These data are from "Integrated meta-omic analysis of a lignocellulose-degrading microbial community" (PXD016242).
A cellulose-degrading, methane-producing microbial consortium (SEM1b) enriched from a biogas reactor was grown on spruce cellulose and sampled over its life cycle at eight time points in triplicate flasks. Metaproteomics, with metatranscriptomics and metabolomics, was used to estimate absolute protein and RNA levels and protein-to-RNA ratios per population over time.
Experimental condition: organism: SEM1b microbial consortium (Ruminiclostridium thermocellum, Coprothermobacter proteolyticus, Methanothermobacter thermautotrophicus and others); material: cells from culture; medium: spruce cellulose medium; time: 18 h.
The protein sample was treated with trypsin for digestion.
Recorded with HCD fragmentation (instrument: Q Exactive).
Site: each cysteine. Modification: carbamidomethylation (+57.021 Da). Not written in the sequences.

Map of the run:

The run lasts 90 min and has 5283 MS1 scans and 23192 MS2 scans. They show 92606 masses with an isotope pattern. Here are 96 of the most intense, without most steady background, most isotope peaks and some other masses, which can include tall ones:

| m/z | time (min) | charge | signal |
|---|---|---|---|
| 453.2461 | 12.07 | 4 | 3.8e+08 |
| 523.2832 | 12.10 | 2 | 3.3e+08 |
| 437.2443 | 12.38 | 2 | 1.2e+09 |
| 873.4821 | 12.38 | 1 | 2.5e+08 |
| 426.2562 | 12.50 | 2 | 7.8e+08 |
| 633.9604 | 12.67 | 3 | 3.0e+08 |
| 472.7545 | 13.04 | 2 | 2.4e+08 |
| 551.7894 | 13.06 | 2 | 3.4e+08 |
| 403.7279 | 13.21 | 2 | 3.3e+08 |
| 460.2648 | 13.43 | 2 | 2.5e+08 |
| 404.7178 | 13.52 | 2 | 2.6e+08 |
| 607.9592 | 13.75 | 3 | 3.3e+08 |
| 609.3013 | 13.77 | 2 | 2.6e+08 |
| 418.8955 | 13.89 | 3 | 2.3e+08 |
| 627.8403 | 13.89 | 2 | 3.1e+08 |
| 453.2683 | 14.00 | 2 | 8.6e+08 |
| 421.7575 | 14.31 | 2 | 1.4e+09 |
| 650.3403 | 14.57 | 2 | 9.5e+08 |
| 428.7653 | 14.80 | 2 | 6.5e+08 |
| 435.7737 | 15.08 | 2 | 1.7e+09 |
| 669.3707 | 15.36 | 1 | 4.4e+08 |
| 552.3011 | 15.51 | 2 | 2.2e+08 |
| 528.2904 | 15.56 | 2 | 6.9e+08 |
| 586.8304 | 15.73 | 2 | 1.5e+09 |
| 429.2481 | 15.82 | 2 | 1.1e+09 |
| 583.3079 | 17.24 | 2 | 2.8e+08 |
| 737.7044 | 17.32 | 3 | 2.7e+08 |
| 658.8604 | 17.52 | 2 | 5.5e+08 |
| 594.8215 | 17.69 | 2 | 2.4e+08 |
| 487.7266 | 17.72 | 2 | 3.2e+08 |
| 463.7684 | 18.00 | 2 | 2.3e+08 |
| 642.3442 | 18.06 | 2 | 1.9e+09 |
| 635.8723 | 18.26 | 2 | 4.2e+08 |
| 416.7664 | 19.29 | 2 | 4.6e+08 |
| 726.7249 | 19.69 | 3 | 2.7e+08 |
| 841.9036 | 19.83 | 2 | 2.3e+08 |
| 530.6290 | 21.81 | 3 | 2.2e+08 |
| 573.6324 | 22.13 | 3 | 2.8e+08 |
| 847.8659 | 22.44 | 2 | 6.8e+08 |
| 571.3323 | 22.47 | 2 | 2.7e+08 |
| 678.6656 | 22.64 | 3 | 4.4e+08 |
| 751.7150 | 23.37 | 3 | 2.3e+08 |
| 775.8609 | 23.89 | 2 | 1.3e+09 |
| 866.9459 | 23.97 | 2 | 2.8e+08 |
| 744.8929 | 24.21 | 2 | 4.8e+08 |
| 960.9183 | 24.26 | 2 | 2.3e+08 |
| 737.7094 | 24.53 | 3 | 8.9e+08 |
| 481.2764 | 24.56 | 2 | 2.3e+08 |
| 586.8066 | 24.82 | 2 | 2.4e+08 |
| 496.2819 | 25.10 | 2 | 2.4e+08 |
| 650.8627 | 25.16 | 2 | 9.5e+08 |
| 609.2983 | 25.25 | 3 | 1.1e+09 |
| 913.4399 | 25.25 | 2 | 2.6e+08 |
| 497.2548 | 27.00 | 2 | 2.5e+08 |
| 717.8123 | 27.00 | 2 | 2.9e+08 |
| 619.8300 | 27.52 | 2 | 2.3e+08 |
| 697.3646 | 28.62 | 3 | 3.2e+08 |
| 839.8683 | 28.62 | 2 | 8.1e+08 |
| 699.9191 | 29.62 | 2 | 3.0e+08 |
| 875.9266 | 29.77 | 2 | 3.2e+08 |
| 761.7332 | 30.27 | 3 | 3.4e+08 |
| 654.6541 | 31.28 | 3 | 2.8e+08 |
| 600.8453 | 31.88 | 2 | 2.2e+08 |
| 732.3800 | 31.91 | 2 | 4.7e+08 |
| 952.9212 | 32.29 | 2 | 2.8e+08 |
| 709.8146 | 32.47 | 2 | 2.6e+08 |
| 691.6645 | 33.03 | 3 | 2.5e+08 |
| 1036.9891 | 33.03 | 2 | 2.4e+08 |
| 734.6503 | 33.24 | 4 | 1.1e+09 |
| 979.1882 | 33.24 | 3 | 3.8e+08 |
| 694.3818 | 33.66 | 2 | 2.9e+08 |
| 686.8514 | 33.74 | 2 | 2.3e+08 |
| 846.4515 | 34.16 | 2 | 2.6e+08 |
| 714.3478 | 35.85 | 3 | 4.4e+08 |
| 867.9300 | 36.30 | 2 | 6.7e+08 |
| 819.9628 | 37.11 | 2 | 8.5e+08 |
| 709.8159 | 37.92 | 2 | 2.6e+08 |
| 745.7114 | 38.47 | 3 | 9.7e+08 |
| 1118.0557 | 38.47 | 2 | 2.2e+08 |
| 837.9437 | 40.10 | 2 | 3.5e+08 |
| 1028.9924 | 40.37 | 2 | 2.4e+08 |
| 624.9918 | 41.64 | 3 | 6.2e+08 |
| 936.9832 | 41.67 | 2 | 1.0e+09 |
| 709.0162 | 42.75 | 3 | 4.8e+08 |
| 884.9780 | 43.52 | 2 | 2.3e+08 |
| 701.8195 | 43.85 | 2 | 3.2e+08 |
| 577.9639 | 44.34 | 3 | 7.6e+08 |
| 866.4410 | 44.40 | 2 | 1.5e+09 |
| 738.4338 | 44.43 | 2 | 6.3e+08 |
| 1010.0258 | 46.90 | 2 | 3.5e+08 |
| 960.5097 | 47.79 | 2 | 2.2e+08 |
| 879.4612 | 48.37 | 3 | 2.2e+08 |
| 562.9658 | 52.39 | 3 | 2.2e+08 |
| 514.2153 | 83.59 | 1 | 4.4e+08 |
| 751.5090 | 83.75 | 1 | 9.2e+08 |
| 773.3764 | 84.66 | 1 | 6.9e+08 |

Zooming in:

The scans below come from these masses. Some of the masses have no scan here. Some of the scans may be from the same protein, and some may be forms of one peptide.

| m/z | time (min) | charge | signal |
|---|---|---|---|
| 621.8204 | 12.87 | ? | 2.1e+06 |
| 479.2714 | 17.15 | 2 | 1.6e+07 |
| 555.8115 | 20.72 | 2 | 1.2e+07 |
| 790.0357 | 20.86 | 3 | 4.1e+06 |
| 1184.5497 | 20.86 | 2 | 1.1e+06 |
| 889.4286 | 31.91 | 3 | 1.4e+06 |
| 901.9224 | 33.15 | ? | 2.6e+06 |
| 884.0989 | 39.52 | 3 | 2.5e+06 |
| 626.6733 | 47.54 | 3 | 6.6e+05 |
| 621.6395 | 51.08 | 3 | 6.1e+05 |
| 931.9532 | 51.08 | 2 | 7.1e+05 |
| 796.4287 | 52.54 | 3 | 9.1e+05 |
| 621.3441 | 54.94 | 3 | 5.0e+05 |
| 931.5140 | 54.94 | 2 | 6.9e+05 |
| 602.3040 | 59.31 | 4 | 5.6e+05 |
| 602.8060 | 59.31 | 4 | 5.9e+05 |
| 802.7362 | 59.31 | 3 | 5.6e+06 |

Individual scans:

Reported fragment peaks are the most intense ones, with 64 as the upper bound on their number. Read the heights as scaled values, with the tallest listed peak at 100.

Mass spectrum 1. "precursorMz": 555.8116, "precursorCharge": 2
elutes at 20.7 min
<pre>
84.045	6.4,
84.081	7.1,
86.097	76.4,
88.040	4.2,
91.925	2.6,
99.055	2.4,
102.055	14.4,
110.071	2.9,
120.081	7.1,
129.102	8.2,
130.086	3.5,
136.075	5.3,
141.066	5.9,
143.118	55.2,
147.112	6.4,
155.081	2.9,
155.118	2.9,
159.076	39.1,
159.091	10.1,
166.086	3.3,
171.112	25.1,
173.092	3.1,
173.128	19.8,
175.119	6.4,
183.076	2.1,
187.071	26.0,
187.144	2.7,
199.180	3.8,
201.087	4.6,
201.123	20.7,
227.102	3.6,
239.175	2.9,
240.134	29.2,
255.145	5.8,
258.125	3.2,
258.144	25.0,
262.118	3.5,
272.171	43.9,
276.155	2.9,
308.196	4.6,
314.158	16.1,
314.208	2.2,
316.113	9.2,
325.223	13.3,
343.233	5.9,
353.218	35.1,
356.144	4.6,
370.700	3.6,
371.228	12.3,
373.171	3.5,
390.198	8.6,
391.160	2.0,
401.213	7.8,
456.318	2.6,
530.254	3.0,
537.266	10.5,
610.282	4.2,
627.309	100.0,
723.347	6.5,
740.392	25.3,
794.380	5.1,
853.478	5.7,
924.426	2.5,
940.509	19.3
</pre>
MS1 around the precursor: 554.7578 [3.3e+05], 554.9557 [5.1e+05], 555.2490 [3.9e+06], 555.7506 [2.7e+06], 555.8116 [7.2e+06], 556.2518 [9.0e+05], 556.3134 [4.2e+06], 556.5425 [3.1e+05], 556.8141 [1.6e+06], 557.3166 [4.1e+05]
Top hit: GISIIPEEPR (prob. 0.99)
From: RNA polymerase sigma factor (COPRO5265_0694, B5Y8E5, Coprothermobacter proteolyticus)
Fragment annotation:
m/z 627.309: y5
m/z 86.097: Imm-L/I
m/z 143.118: a2
m/z 272.171: y2
m/z 353.218: b4-H2O
m/z 240.134: b3-H2O
m/z 740.392: y6
m/z 171.112: b2
m/z 258.144: b3
m/z 201.123: internal IS
m/z 173.128: internal IS-CO
m/z 940.509: y8
m/z 314.158: y5^2
m/z 102.055: Imm-E
m/z 371.228: b4
m/z 401.213: y3
m/z 175.119: y1
m/z 84.045: Imm-E-H2O
m/z 343.233: a4
m/z 255.145: y2-NH3
m/z 853.478: y7
m/z 356.144: internal PEE
m/z 610.282: y5-NH3
m/z 227.102: internal PE
m/z 370.700: y6^2
m/z 530.254: y4
m/z 314.208: internal ISI

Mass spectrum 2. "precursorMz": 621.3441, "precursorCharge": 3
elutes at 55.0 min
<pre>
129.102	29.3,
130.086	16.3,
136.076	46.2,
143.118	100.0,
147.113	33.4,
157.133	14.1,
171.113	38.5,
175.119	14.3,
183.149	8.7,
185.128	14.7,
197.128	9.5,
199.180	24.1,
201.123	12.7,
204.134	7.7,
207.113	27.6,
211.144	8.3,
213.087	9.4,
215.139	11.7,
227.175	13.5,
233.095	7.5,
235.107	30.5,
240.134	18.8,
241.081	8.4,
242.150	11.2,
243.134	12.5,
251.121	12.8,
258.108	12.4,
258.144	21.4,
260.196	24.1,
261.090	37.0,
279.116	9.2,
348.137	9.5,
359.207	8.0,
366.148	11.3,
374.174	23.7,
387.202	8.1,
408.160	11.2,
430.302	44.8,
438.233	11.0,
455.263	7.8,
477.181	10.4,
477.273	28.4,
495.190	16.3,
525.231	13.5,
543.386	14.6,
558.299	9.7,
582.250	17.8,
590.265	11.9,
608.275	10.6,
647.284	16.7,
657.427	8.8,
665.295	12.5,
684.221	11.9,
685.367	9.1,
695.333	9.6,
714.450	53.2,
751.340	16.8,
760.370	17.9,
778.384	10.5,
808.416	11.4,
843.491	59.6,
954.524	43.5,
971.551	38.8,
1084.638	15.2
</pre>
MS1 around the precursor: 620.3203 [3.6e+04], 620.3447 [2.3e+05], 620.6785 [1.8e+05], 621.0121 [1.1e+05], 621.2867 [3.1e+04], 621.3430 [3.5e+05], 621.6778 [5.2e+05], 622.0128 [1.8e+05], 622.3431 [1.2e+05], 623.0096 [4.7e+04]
Top hit: GLSFMELIQEGNIGLIK (prob. 0.99)
From: RNA polymerase sigma factor (COPRO5265_0694, B5Y8E5, Coprothermobacter proteolyticus)
Fragment annotation:
m/z 143.118: a2
m/z 843.491: y8
m/z 714.450: y7
m/z 430.302: y4
m/z 954.524: y9-NH3
m/z 971.551: y9
m/z 171.113: b2
m/z 261.090: internal ME
m/z 147.113: y1
m/z 235.107: internal SF
m/z 129.102: y1-H2O
m/z 477.273: y9-H2O^2
m/z 207.113: internal SF-CO
m/z 260.196: y2
m/z 199.180: internal LI-CO
m/z 374.174: internal MEL
m/z 258.144: b3
m/z 240.134: b3-H2O
m/z 760.370: b7-H2O
m/z 647.284: b6-H2O
m/z 130.086: y1-NH3
m/z 495.190: internal SFME
m/z 1084.638: y10
m/z 543.386: y5
m/z 227.175: internal LI
m/z 251.121: internal FM-CO
m/z 201.123: internal LS
m/z 665.295: b6
m/z 243.134: internal EL
m/z 258.108: internal QE
m/z 215.139: internal EL-CO
m/z 366.148: internal SFM
m/z 408.160: internal FME
m/z 242.150: internal IQ
m/z 778.384: b7
m/z 348.137: internal SFM-H2O
m/z 279.116: internal FM
m/z 657.427: y6
m/z 387.202: b4-H2O
m/z 233.095: internal ME-CO

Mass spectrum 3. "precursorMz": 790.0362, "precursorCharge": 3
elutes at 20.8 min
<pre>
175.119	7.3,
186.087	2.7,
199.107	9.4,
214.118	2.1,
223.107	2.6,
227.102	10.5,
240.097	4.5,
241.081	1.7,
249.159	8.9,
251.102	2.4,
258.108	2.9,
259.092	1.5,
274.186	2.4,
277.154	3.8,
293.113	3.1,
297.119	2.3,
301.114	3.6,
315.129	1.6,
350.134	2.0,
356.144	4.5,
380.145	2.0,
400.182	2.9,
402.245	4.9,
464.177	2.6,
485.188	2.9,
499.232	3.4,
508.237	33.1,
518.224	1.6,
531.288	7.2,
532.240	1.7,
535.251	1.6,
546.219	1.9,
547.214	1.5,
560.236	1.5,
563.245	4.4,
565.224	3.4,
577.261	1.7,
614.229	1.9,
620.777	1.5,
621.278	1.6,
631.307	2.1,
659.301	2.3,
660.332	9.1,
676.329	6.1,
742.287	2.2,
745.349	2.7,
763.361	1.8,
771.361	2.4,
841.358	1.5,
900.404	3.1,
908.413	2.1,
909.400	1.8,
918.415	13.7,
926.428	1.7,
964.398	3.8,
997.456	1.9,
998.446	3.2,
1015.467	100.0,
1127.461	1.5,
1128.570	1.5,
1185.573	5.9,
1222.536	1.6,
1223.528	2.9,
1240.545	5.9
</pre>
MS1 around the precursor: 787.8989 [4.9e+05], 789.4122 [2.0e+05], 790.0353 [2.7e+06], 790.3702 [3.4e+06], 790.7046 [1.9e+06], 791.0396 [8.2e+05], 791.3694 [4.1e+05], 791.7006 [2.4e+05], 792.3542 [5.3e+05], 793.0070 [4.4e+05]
Top hit: IYGENVSYEQGLPEEEEQVR (prob. 0.99)
From: RNA polymerase sigma factor (COPRO5265_0694, B5Y8E5, Coprothermobacter proteolyticus)
Fragment annotation:
m/z 1015.467: y8
m/z 508.237: y8^2
m/z 918.415: y7
m/z 227.102: internal PE
m/z 199.107: internal PE-CO
m/z 660.332: y5
m/z 249.159: a2
m/z 175.119: y1
m/z 531.288: y4
m/z 676.329: b6
m/z 1185.573: y10
m/z 1240.545: b11
m/z 402.245: y3
m/z 240.097: internal EQ-H2O
m/z 356.144: internal PEE
m/z 277.154: b2
m/z 301.114: internal GEN
m/z 499.232: y8-H2O^2
m/z 998.446: y8-NH3
m/z 900.404: y7-H2O
m/z 293.113: internal YE
m/z 400.182: internal GENV
m/z 258.108: internal EQ
m/z 485.188: internal PEEE
m/z 1223.528: b11-NH3
m/z 745.349: b7-H2O
m/z 186.087: internal QG
m/z 223.107: internal SY-CO
m/z 464.177: internal YGEN
m/z 274.186: y2
m/z 771.361: y6-H2O
m/z 251.102: internal SY
m/z 659.301: b6-NH3
m/z 297.119: internal EQG-H2O
m/z 742.287: internal PEEEEQ
m/z 908.413: b8-H2O
m/z 214.118: internal NV
m/z 350.134: internal YGE
m/z 380.145: internal SYE
m/z 997.456: y8-H2O
m/z 614.229: internal PEEEE
m/z 909.400: b8-NH3
m/z 763.361: b7
m/z 926.428: b8
m/z 241.081: internal EE-H2O
m/z 577.261: b5
m/z 1222.536: b11-H2O
m/z 315.129: internal EQG
m/z 259.092: internal EE
m/z 560.236: b5-NH3

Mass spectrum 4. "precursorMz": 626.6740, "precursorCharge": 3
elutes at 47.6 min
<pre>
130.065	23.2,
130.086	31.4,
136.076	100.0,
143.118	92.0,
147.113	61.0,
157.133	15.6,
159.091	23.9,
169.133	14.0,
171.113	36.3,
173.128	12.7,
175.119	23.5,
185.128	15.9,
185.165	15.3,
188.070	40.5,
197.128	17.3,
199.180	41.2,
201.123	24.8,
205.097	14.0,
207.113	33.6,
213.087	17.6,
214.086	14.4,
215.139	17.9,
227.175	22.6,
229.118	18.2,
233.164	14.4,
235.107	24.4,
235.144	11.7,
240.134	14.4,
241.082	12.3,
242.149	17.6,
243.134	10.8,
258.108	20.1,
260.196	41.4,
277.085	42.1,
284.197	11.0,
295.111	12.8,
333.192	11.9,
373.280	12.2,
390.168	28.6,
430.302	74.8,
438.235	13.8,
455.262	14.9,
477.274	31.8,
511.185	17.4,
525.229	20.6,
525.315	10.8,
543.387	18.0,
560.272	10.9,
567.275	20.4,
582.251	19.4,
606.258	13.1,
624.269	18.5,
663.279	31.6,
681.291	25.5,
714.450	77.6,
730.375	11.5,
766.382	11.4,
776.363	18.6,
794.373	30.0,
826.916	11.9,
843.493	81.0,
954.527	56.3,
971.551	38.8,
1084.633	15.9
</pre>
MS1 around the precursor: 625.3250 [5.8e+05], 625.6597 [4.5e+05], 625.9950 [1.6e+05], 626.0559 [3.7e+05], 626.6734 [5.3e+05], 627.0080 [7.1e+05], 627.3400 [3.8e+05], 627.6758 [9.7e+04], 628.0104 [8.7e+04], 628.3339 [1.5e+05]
Compared with scan 2, this peptide measures about 15.99 Da heavier. The peaks in common include that scan's y1, y2, y4, y5, y7, y8, y9 and y10. Moved by the same mass: that scan's b6 to 681.291, b7 to 794.373.
Top hit: GLSFM(+15.99)ELIQEGNIGLIK (prob. 0.99)
From: RNA polymerase sigma factor (COPRO5265_0694, B5Y8E5, Coprothermobacter proteolyticus)
Fragment annotation:
m/z 143.118: a2
m/z 843.493: y8
m/z 714.450: y7
m/z 430.302: y4
m/z 147.113: y1
m/z 954.527: y9-NH3
m/z 277.085: internal M(+15.99)E
m/z 260.196: y2
m/z 199.180: internal LI-CO
m/z 971.551: y9
m/z 171.113: b2
m/z 207.113: internal SF-CO
m/z 477.274: y9-H2O^2
m/z 663.279: b6-H2O
m/z 130.086: y1-NH3
m/z 794.373: b7
m/z 390.168: internal M(+15.99)EL
m/z 681.291: b6
m/z 201.123: internal LS
m/z 235.107: internal SF
m/z 227.175: internal LI
m/z 258.108: internal QE
m/z 776.363: b7-H2O
m/z 543.387: y5
m/z 215.139: internal EL-CO
m/z 242.149: internal IQ
m/z 511.185: internal SFM(+15.99)E
m/z 1084.633: y10
m/z 240.134: b3-H2O
m/z 295.111: internal FM(+15.99)
m/z 173.128: internal LS-CO
m/z 373.280: y3
m/z 730.375: b7-CH4SO
m/z 766.382: a7
m/z 284.197: internal IGL
m/z 243.134: internal EL

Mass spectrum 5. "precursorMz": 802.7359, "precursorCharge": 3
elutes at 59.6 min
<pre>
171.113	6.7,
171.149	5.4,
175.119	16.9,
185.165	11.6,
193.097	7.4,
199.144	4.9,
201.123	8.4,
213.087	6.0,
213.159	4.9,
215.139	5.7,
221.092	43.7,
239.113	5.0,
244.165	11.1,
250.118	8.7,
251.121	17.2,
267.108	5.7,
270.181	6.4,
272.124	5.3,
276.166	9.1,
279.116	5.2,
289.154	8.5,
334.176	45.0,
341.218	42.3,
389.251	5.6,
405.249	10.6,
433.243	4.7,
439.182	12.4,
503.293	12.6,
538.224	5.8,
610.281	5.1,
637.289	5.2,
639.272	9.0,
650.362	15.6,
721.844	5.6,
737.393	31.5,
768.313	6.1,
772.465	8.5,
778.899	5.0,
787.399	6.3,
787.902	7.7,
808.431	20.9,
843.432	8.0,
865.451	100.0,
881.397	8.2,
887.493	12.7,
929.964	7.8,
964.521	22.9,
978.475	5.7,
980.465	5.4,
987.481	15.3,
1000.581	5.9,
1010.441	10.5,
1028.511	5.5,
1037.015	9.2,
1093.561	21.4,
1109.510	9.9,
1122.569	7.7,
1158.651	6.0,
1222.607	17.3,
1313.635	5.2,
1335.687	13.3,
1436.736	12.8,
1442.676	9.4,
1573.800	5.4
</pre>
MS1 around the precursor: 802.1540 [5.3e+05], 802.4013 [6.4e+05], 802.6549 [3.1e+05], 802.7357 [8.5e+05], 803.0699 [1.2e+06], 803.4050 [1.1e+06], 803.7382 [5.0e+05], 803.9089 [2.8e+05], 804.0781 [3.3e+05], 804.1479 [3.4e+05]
Top hit: YGLVDGVEHTLEEVGASFNITR (prob. 0.99)
From: RNA polymerase sigma factor (COPRO5265_0694, B5Y8E5, Coprothermobacter proteolyticus)
Fragment annotation:
m/z 865.451: y8
m/z 334.176: b3
m/z 221.092: b2
m/z 737.393: y6
m/z 964.521: y9
m/z 1093.561: y10
m/z 808.431: y7
m/z 1222.607: y11
m/z 175.119: y1
m/z 650.362: y5
m/z 987.481: y18^2
m/z 1335.687: y12
m/z 1436.736: y13
m/z 503.293: y4
m/z 185.165: internal LV-CO
m/z 405.249: a4
m/z 1442.676: b13
m/z 1037.015: y19^2
m/z 276.166: y2
m/z 929.964: y17^2
m/z 787.902: y14^2 M+1
m/z 193.097: a2
m/z 171.113: internal GL
m/z 270.181: internal GLV
m/z 787.399: y14^2
m/z 978.475: y18-H2O^2
m/z 215.139: internal TL
m/z 267.108: internal EH
m/z 721.844: b13^2
m/z 389.251: y3
m/z 1028.511: y19-NH3^2
m/z 1573.800: y14
m/z 272.124: internal VDG
m/z 1313.635: b12
m/z 239.113: internal HT
m/z 213.159: internal LV
m/z 433.243: b4

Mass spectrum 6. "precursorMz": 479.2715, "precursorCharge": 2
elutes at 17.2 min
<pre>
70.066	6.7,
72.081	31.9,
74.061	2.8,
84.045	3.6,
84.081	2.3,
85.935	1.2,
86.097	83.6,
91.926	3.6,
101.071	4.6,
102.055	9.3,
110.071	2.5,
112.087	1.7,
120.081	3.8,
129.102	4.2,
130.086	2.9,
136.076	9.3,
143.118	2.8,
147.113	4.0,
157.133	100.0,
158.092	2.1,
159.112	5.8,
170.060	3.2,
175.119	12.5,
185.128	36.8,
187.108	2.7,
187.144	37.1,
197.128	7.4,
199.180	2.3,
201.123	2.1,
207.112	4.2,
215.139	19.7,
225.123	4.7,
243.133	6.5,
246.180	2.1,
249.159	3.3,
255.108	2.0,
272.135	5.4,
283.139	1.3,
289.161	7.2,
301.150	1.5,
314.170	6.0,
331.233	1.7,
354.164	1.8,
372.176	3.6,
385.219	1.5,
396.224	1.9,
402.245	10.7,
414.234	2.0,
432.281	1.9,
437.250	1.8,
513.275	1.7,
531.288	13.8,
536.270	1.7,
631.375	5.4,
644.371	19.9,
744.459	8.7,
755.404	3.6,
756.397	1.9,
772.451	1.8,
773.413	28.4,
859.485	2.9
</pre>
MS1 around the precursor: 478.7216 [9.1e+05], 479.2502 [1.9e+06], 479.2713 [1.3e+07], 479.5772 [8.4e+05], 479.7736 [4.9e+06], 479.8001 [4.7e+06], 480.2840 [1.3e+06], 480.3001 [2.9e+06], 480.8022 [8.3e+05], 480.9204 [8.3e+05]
Top hit: LAELNLER (prob. 0.60)
From: CzcB-like alpha-helical hairpin domain-containing protein (Cst_c23880, L7VUT6, Thermoclostridium stercorarium), if the peptide is right
Fragment annotation:
m/z 157.133: a2
m/z 86.097: Imm-L/I
m/z 185.128: b2
m/z 773.413: y6
m/z 644.371: y5
m/z 531.288: y4
m/z 175.119: y1
m/z 102.055: Imm-E
m/z 243.133: internal EL
m/z 314.170: b3
m/z 225.123: internal EL-H2O
m/z 84.045: Imm-E-H2O
m/z 755.404: y6-H2O
m/z 158.092: y1-NH3
m/z 513.275: y4-H2O
m/z 112.087: Imm-R-NH3
Probably co-isolated: TLLAQTLAK (2+), giving y1 147.113, b2 215.139, y3 331.233, y4 432.281, y6 631.375, y7 744.459

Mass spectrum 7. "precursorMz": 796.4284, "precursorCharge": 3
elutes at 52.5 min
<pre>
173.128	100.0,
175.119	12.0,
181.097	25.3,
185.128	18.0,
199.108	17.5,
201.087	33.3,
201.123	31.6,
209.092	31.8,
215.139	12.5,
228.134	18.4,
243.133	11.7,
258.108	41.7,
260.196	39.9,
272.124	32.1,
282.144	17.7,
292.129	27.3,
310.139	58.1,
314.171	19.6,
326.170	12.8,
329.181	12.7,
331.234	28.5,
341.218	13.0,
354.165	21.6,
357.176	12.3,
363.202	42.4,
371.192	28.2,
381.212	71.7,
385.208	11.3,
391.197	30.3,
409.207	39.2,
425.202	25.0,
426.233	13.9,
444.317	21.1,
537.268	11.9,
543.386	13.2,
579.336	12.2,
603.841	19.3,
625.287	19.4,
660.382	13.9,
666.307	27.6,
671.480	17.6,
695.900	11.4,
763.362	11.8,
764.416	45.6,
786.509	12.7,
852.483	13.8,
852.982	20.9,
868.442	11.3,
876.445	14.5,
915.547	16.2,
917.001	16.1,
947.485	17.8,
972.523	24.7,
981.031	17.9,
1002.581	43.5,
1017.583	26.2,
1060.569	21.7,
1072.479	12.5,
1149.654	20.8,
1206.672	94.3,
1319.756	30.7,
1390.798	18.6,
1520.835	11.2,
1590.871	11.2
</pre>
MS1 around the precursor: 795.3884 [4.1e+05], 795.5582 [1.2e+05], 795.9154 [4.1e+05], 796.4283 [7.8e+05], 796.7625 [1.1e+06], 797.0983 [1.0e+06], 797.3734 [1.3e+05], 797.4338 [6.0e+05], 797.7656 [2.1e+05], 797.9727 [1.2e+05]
Top hit: EPTVQELAEALGFSEDKVLALK (prob. 0.99)
From: RNA polymerase sigma factor (COPRO5265_0694, B5Y8E5, Coprothermobacter proteolyticus)
Fragment annotation:
m/z 173.128: internal TV-CO
m/z 1206.672: y11
m/z 310.139: b3-H2O
m/z 1002.581: y9
m/z 258.108: internal QE
m/z 260.196: y2
m/z 409.207: b4-H2O
m/z 201.087: internal AE
m/z 272.124: internal AEA
m/z 209.092: b2-H2O
m/z 201.123: internal TV
m/z 1319.756: y12
m/z 331.234: y3
m/z 371.192: internal QEL
m/z 666.307: b6-H2O
m/z 292.129: internal GFS
m/z 972.523: y18-NH3^2
m/z 444.317: y4
m/z 852.982: y16^2 M+1
m/z 1149.654: y10
m/z 314.171: internal ELA
m/z 603.841: y11^2
m/z 1390.798: y13
m/z 228.134: internal VQ
m/z 185.128: internal LA
m/z 981.031: y18^2
m/z 671.480: y6
m/z 199.108: a2
m/z 915.547: y8
m/z 917.001: y17^2
m/z 426.233: internal PTVQ
m/z 660.382: y12^2
m/z 852.483: y16^2
m/z 543.386: y5
m/z 329.181: internal TVQ
m/z 786.509: y7
m/z 215.139: internal EL-CO
m/z 357.176: internal VQE
m/z 537.268: b5-H2O
m/z 243.133: internal EL
m/z 695.900: y13^2
m/z 385.208: internal LAEA
m/z 868.442: b8
m/z 1590.871: y15

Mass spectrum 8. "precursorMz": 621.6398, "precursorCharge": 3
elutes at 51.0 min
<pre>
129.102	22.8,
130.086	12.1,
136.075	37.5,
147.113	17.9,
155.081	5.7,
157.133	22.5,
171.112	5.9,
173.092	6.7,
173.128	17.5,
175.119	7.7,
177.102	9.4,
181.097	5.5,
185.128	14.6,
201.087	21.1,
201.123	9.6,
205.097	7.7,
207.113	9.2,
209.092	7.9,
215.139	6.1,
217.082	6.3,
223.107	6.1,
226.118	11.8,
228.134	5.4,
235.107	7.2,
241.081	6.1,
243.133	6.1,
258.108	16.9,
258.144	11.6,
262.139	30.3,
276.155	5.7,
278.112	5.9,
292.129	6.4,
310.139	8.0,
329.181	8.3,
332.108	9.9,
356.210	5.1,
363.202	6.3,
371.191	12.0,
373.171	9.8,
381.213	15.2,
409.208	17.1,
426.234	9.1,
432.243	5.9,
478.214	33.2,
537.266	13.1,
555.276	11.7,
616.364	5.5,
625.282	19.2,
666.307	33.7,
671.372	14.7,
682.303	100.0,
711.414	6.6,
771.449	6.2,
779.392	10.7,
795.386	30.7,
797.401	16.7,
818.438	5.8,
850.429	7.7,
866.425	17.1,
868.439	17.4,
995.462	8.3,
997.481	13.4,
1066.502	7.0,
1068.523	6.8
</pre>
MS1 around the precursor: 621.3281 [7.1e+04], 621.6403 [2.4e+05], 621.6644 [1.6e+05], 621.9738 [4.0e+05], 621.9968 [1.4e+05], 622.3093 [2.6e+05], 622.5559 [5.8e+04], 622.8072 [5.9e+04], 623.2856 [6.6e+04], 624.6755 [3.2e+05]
Compared with scan 7, the neutral mass is about 524.37 Da lighter. The peaks in common include that scan's b8. Moved by the same mass: scan 7's y6 to 147.113 (y1 here), y7 to 262.139 (y2 here), y9 to 478.214 (y4 here), y10 to 625.282 (y5 here), y11 to 682.303 (y6 here).
Top hit: EPTVQELAEALGFSEDK (prob. 0.99)
From: RNA polymerase sigma factor (COPRO5265_0694, B5Y8E5, Coprothermobacter proteolyticus)
Fragment annotation:
m/z 682.303: y6
m/z 666.307: b6-H2O
m/z 478.214: y4
m/z 795.386: y7
m/z 262.139: y2
m/z 129.102: y1-H2O
m/z 157.133: internal LA-CO
m/z 201.087: internal AE
m/z 625.282: y5
m/z 147.113: y1
m/z 173.128: internal TV-CO
m/z 868.439: b8
m/z 409.208: b4-H2O
m/z 866.425: y8
m/z 258.108: internal QE
m/z 797.401: b7
m/z 185.128: internal LA
m/z 997.481: b9
m/z 537.266: b5-H2O
m/z 130.086: y1-NH3
m/z 371.191: internal QEL
m/z 555.276: b5
m/z 779.392: b7-H2O
m/z 332.108: internal SED
m/z 373.171: y3-H2O
m/z 201.123: internal TV
m/z 177.102: internal GF-CO
m/z 207.113: internal FS-CO
m/z 426.234: internal PTVQ
m/z 995.462: y9
m/z 329.181: internal TVQ
m/z 310.139: b3-H2O
m/z 209.092: b2-H2O
m/z 850.429: b8-H2O
m/z 205.097: internal GF
m/z 235.107: internal FS
m/z 1066.502: y10
m/z 1068.523: b10
m/z 173.092: internal AE-CO
m/z 292.129: internal GFS
m/z 217.082: internal SE
m/z 215.139: internal EL-CO
m/z 243.133: internal EL
m/z 171.112: internal LG
m/z 228.134: internal VQ

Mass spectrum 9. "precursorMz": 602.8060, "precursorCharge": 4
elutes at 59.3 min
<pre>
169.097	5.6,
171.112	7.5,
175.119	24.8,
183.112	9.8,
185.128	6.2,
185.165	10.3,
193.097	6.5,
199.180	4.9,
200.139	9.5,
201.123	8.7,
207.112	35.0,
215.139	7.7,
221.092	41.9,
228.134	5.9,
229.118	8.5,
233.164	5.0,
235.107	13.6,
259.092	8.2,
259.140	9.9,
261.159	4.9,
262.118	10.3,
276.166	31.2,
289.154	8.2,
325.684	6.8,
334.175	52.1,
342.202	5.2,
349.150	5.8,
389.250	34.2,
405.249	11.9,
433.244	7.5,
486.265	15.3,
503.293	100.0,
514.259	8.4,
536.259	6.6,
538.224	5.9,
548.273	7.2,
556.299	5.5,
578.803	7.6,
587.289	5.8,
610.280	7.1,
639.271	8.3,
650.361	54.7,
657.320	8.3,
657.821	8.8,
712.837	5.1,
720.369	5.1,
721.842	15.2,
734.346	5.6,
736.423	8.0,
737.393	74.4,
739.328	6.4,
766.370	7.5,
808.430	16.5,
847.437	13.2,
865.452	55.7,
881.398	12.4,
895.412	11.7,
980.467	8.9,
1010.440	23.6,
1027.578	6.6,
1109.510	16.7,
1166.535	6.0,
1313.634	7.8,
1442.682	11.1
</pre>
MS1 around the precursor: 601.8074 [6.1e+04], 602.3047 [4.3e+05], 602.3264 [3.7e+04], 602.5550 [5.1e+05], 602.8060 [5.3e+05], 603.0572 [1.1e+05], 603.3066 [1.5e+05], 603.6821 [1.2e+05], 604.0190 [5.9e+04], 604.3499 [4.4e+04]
Top hit: YGLVDGVEHTLEEVGASFNITR selected as M+2 (prob. 0.99)
From: RNA polymerase sigma factor (COPRO5265_0694, B5Y8E5, Coprothermobacter proteolyticus)
Fragment annotation:
m/z 503.293: y4
m/z 737.393: y6
m/z 865.452: y8
m/z 650.361: y5
m/z 334.175: b3
m/z 221.092: b2
m/z 207.112: internal SF-CO
m/z 389.250: y3
m/z 276.166: y2
m/z 175.119: y1
m/z 808.430: y7
m/z 486.265: y4-NH3
m/z 721.842: b13^2
m/z 235.107: internal SF
m/z 847.437: y8-H2O
m/z 405.249: a4
m/z 1442.682: b13
m/z 262.118: internal FN
m/z 259.140: y2-NH3
m/z 200.139: internal NI-CO
m/z 657.821: b12^2 M+1
m/z 201.123: internal VE-CO
m/z 229.118: internal VE
m/z 657.320: b12^2
m/z 259.092: internal EE
m/z 1313.634: b12
m/z 215.139: internal TL
m/z 171.112: internal GL
m/z 433.244: b4
m/z 548.273: b5
m/z 325.684: y5^2
m/z 536.259: b10^2
m/z 193.097: a2
m/z 228.134: internal NI
m/z 349.150: internal SFN
m/z 712.837: b13-H2O^2
m/z 720.369: y6-NH3

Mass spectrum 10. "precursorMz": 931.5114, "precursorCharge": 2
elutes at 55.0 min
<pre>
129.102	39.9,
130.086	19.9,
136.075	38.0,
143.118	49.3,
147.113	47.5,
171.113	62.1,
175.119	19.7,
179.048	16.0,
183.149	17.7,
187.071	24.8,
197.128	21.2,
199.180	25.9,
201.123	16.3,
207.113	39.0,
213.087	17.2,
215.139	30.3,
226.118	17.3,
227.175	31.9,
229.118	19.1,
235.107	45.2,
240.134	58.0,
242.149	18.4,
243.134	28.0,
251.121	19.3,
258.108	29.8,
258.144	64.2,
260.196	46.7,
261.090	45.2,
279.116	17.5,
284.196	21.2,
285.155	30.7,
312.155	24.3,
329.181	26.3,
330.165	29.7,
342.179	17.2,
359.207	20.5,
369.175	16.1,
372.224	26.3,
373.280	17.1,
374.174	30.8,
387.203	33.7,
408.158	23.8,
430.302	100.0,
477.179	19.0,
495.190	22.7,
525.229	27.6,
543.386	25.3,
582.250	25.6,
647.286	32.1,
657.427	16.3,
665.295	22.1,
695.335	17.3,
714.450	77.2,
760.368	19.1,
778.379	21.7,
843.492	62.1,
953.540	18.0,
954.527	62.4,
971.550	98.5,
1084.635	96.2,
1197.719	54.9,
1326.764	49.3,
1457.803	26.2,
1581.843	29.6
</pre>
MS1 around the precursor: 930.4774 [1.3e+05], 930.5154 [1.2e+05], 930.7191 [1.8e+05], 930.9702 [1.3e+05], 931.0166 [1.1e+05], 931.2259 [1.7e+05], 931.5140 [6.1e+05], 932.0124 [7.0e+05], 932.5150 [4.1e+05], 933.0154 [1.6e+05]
Same neutral mass as scan 2, at another charge and at about the same time. The peaks in common include that scan's y2, y4, y5, y6, y7, y8, y9 and y10.
Top hit: GLSFMELIQEGNIGLIK (prob. 0.99)
From: RNA polymerase sigma factor (COPRO5265_0694, B5Y8E5, Coprothermobacter proteolyticus)
Fragment annotation:
m/z 430.302: y4
m/z 971.550: y9
m/z 1084.635: y10
m/z 714.450: y7
m/z 258.144: b3
m/z 954.527: y9-NH3
m/z 171.113: b2
m/z 843.492: y8
m/z 240.134: b3-H2O
m/z 1197.719: y11
m/z 143.118: a2
m/z 1326.764: y12
m/z 147.113: y1
m/z 260.196: y2
m/z 235.107: internal SF
m/z 261.090: internal ME
m/z 129.102: y1-H2O
m/z 207.113: internal SF-CO
m/z 387.203: b4-H2O
m/z 647.286: b6-H2O
m/z 227.175: internal LI
m/z 374.174: internal MEL
m/z 285.155: internal GNI
m/z 215.139: internal EL-CO
m/z 258.108: internal QE
m/z 243.134: internal EL
m/z 1457.803: y13
m/z 199.180: internal LI-CO
m/z 543.386: y5
m/z 187.071: internal EG
m/z 408.158: internal FME
m/z 495.190: internal SFME
m/z 665.295: b6
m/z 778.379: b7
m/z 284.196: internal IGL
m/z 130.086: y1-NH3
m/z 251.121: internal FM-CO
m/z 760.368: b7-H2O
m/z 242.149: internal IQ
m/z 953.540: y9-H2O
m/z 279.116: internal FM
m/z 342.179: internal GNIG
m/z 373.280: y3
m/z 201.123: internal LS
m/z 657.427: y6

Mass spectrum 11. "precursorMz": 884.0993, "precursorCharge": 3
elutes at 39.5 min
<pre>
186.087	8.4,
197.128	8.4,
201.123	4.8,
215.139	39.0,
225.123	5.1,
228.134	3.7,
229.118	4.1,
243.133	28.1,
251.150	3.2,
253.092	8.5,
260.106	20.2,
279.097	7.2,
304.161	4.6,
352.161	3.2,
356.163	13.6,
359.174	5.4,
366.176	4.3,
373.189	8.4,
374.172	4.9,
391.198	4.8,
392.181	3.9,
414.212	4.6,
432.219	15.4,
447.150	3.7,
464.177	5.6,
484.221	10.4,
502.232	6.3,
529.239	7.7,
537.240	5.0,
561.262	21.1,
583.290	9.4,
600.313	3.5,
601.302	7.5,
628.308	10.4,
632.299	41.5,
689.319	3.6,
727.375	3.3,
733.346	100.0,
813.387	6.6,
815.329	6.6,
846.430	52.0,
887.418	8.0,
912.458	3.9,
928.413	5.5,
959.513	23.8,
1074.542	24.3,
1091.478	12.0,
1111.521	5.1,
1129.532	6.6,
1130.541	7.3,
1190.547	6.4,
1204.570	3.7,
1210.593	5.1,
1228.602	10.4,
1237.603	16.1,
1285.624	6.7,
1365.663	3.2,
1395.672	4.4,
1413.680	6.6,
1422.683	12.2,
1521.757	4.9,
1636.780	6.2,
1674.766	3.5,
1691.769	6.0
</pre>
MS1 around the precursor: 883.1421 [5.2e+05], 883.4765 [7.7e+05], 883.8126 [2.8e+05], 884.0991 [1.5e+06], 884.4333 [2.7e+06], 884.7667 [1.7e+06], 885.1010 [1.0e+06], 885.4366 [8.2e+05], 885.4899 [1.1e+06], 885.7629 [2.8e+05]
Top hit: ELMQVYLHDVGQYDLLTAEQER (prob. 0.99)
From: RNA polymerase sigma factor (COPRO5265_0694, B5Y8E5, Coprothermobacter proteolyticus)
Fragment annotation:
m/z 733.346: y6
m/z 846.430: y7
m/z 632.299: y5
m/z 215.139: a2
m/z 243.133: b2
m/z 1074.542: y9
m/z 959.513: y8
m/z 561.262: y4
m/z 260.106: internal MQ
m/z 1237.603: y10
m/z 432.219: y3
m/z 356.163: b3-H2O
m/z 1422.683: y12
m/z 1228.602: b10
m/z 484.221: b4-H2O
m/z 583.290: b5-H2O
m/z 253.092: internal HD
m/z 373.189: internal LMQ
m/z 186.087: internal GQ
m/z 887.418: y15^2
m/z 529.239: internal YLHD
m/z 601.302: b5
m/z 1130.541: y19-NH3^2
m/z 279.097: internal YD
m/z 1285.624: b11
m/z 1413.680: b12
m/z 1129.532: b9
m/z 502.232: b4
m/z 1636.780: y14
m/z 1691.769: b14
m/z 464.177: internal GQYD
m/z 359.174: internal MQV
m/z 225.123: b2-H2O
m/z 1210.593: b10-H2O
m/z 1111.521: b9-H2O
m/z 1521.757: y13
m/z 374.172: b3
m/z 201.123: internal DL-CO
m/z 391.198: internal QVY
m/z 414.212: y3-H2O
m/z 304.161: y2
m/z 1395.672: b12-H2O
m/z 366.176: internal LHD
m/z 229.118: internal DL
m/z 392.181: internal YDL
m/z 228.134: internal QV
m/z 1204.570: y20^2
m/z 1365.663: y11
m/z 352.161: internal HDV
m/z 251.150: internal LH

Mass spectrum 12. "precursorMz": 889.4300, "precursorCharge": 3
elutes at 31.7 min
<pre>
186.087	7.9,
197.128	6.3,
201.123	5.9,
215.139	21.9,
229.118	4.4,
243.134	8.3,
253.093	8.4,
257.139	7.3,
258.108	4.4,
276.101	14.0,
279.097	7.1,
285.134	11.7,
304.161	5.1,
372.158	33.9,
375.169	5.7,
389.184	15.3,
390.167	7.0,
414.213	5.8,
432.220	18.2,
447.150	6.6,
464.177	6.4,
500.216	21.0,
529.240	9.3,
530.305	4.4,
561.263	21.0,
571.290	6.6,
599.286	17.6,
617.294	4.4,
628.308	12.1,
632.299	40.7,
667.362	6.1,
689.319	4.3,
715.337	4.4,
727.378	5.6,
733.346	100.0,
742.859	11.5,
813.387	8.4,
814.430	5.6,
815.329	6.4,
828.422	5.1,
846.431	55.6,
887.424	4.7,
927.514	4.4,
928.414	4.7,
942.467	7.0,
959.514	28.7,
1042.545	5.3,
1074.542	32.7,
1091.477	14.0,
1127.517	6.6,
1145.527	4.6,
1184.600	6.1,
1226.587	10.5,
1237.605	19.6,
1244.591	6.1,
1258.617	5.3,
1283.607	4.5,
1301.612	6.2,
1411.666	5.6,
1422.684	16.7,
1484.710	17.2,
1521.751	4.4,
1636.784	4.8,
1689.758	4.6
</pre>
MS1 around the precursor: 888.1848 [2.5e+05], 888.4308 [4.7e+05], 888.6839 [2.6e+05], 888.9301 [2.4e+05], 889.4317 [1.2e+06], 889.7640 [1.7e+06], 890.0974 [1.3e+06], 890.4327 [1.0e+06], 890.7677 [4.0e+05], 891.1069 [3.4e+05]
Compared with scan 11, this peptide measures about 15.99 Da heavier. The peaks in common include that scan's y7, y8, y9, y10, y12, y13, y14 and y15^2. Moved by the same mass: that scan's b3 to 390.167, b5 to 617.294, b9 to 1145.527, b10 to 1244.591, b11 to 1301.612.
Top hit: ELM(+15.99)QVYLHDVGQYDLLTAEQER (prob. 0.99)
From: RNA polymerase sigma factor (COPRO5265_0694, B5Y8E5, Coprothermobacter proteolyticus)
Fragment annotation:
m/z 733.346: y6
m/z 846.431: y7
m/z 632.299: y5
m/z 372.158: b3-H2O
m/z 1074.542: y9
m/z 959.514: y8
m/z 215.139: a2
m/z 500.216: b4-H2O
m/z 561.263: y4
m/z 1237.605: y10
m/z 432.220: y3
m/z 599.286: b5-H2O
m/z 1422.684: y12
m/z 389.184: internal LM(+15.99)Q
m/z 276.101: internal M(+15.99)Q
m/z 1226.587: b10-H2O
m/z 529.240: internal YLHD
m/z 253.093: internal HD
m/z 243.134: b2
m/z 186.087: internal GQ
m/z 279.097: internal YD
m/z 390.167: b3
m/z 1127.517: b9-H2O
m/z 464.177: internal GQYD
m/z 1301.612: b11
m/z 1244.591: b10
m/z 201.123: internal DL-CO
m/z 414.213: y3-H2O
m/z 375.169: internal M(+15.99)QV
m/z 1411.666: b12-H2O
m/z 304.161: y2
m/z 828.422: y7-H2O
m/z 1636.784: y14
m/z 887.424: y15^2
m/z 1145.527: b9
m/z 1689.758: b14-H2O
m/z 1283.607: b11-H2O
m/z 1521.751: y13
m/z 617.294: b5
m/z 229.118: internal DL
m/z 715.337: b12^2
m/z 258.108: internal EQ

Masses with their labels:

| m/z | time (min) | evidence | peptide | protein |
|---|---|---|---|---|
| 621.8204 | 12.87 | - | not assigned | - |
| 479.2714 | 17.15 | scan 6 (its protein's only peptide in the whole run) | LAELNLER (uncertain) | CzcB-like alpha-helical hairpin domain-containing protein (L7VUT6), if the peptide is right (rests on one peptide) |
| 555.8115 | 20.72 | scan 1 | GISIIPEEPR | RNA polymerase sigma factor (B5Y8E5) |
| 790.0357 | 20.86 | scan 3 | IYGENVSYEQGLPEEEEQVR | RNA polymerase sigma factor (B5Y8E5) |
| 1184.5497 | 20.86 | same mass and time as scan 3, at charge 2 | IYGENVSYEQGLPEEEEQVR | RNA polymerase sigma factor (B5Y8E5) |
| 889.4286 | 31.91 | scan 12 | ELM(+15.99)QVYLHDVGQYDLLTAEQER | RNA polymerase sigma factor (B5Y8E5) |
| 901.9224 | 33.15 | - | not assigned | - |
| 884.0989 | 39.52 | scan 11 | ELMQVYLHDVGQYDLLTAEQER | RNA polymerase sigma factor (B5Y8E5) |
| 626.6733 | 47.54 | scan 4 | GLSFM(+15.99)ELIQEGNIGLIK | RNA polymerase sigma factor (B5Y8E5) |
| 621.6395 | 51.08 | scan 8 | EPTVQELAEALGFSEDK | RNA polymerase sigma factor (B5Y8E5) |
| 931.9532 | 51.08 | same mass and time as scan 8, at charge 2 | EPTVQELAEALGFSEDK | RNA polymerase sigma factor (B5Y8E5) |
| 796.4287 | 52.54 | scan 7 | EPTVQELAEALGFSEDKVLALK | RNA polymerase sigma factor (B5Y8E5) |
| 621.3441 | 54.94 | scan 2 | GLSFMELIQEGNIGLIK | RNA polymerase sigma factor (B5Y8E5) |
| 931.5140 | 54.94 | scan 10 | GLSFMELIQEGNIGLIK | RNA polymerase sigma factor (B5Y8E5) |
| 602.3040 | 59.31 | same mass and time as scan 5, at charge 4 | YGLVDGVEHTLEEVGASFNITR | RNA polymerase sigma factor (B5Y8E5) |
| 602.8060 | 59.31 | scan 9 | YGLVDGVEHTLEEVGASFNITR selected as M+2 | RNA polymerase sigma factor (B5Y8E5) |
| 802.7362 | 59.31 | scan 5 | YGLVDGVEHTLEEVGASFNITR | RNA polymerase sigma factor (B5Y8E5) |

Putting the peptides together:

- Scans 1, 2, 3, 4, 5, 7, 8, 9, 10, 11 and 12: 7 peptides of RNA polymerase sigma factor (COPRO5265_0694, B5Y8E5, Coprothermobacter proteolyticus). These scans cover residues 56-107, 143-159, 222-243 and 309-330 of its 360 residues.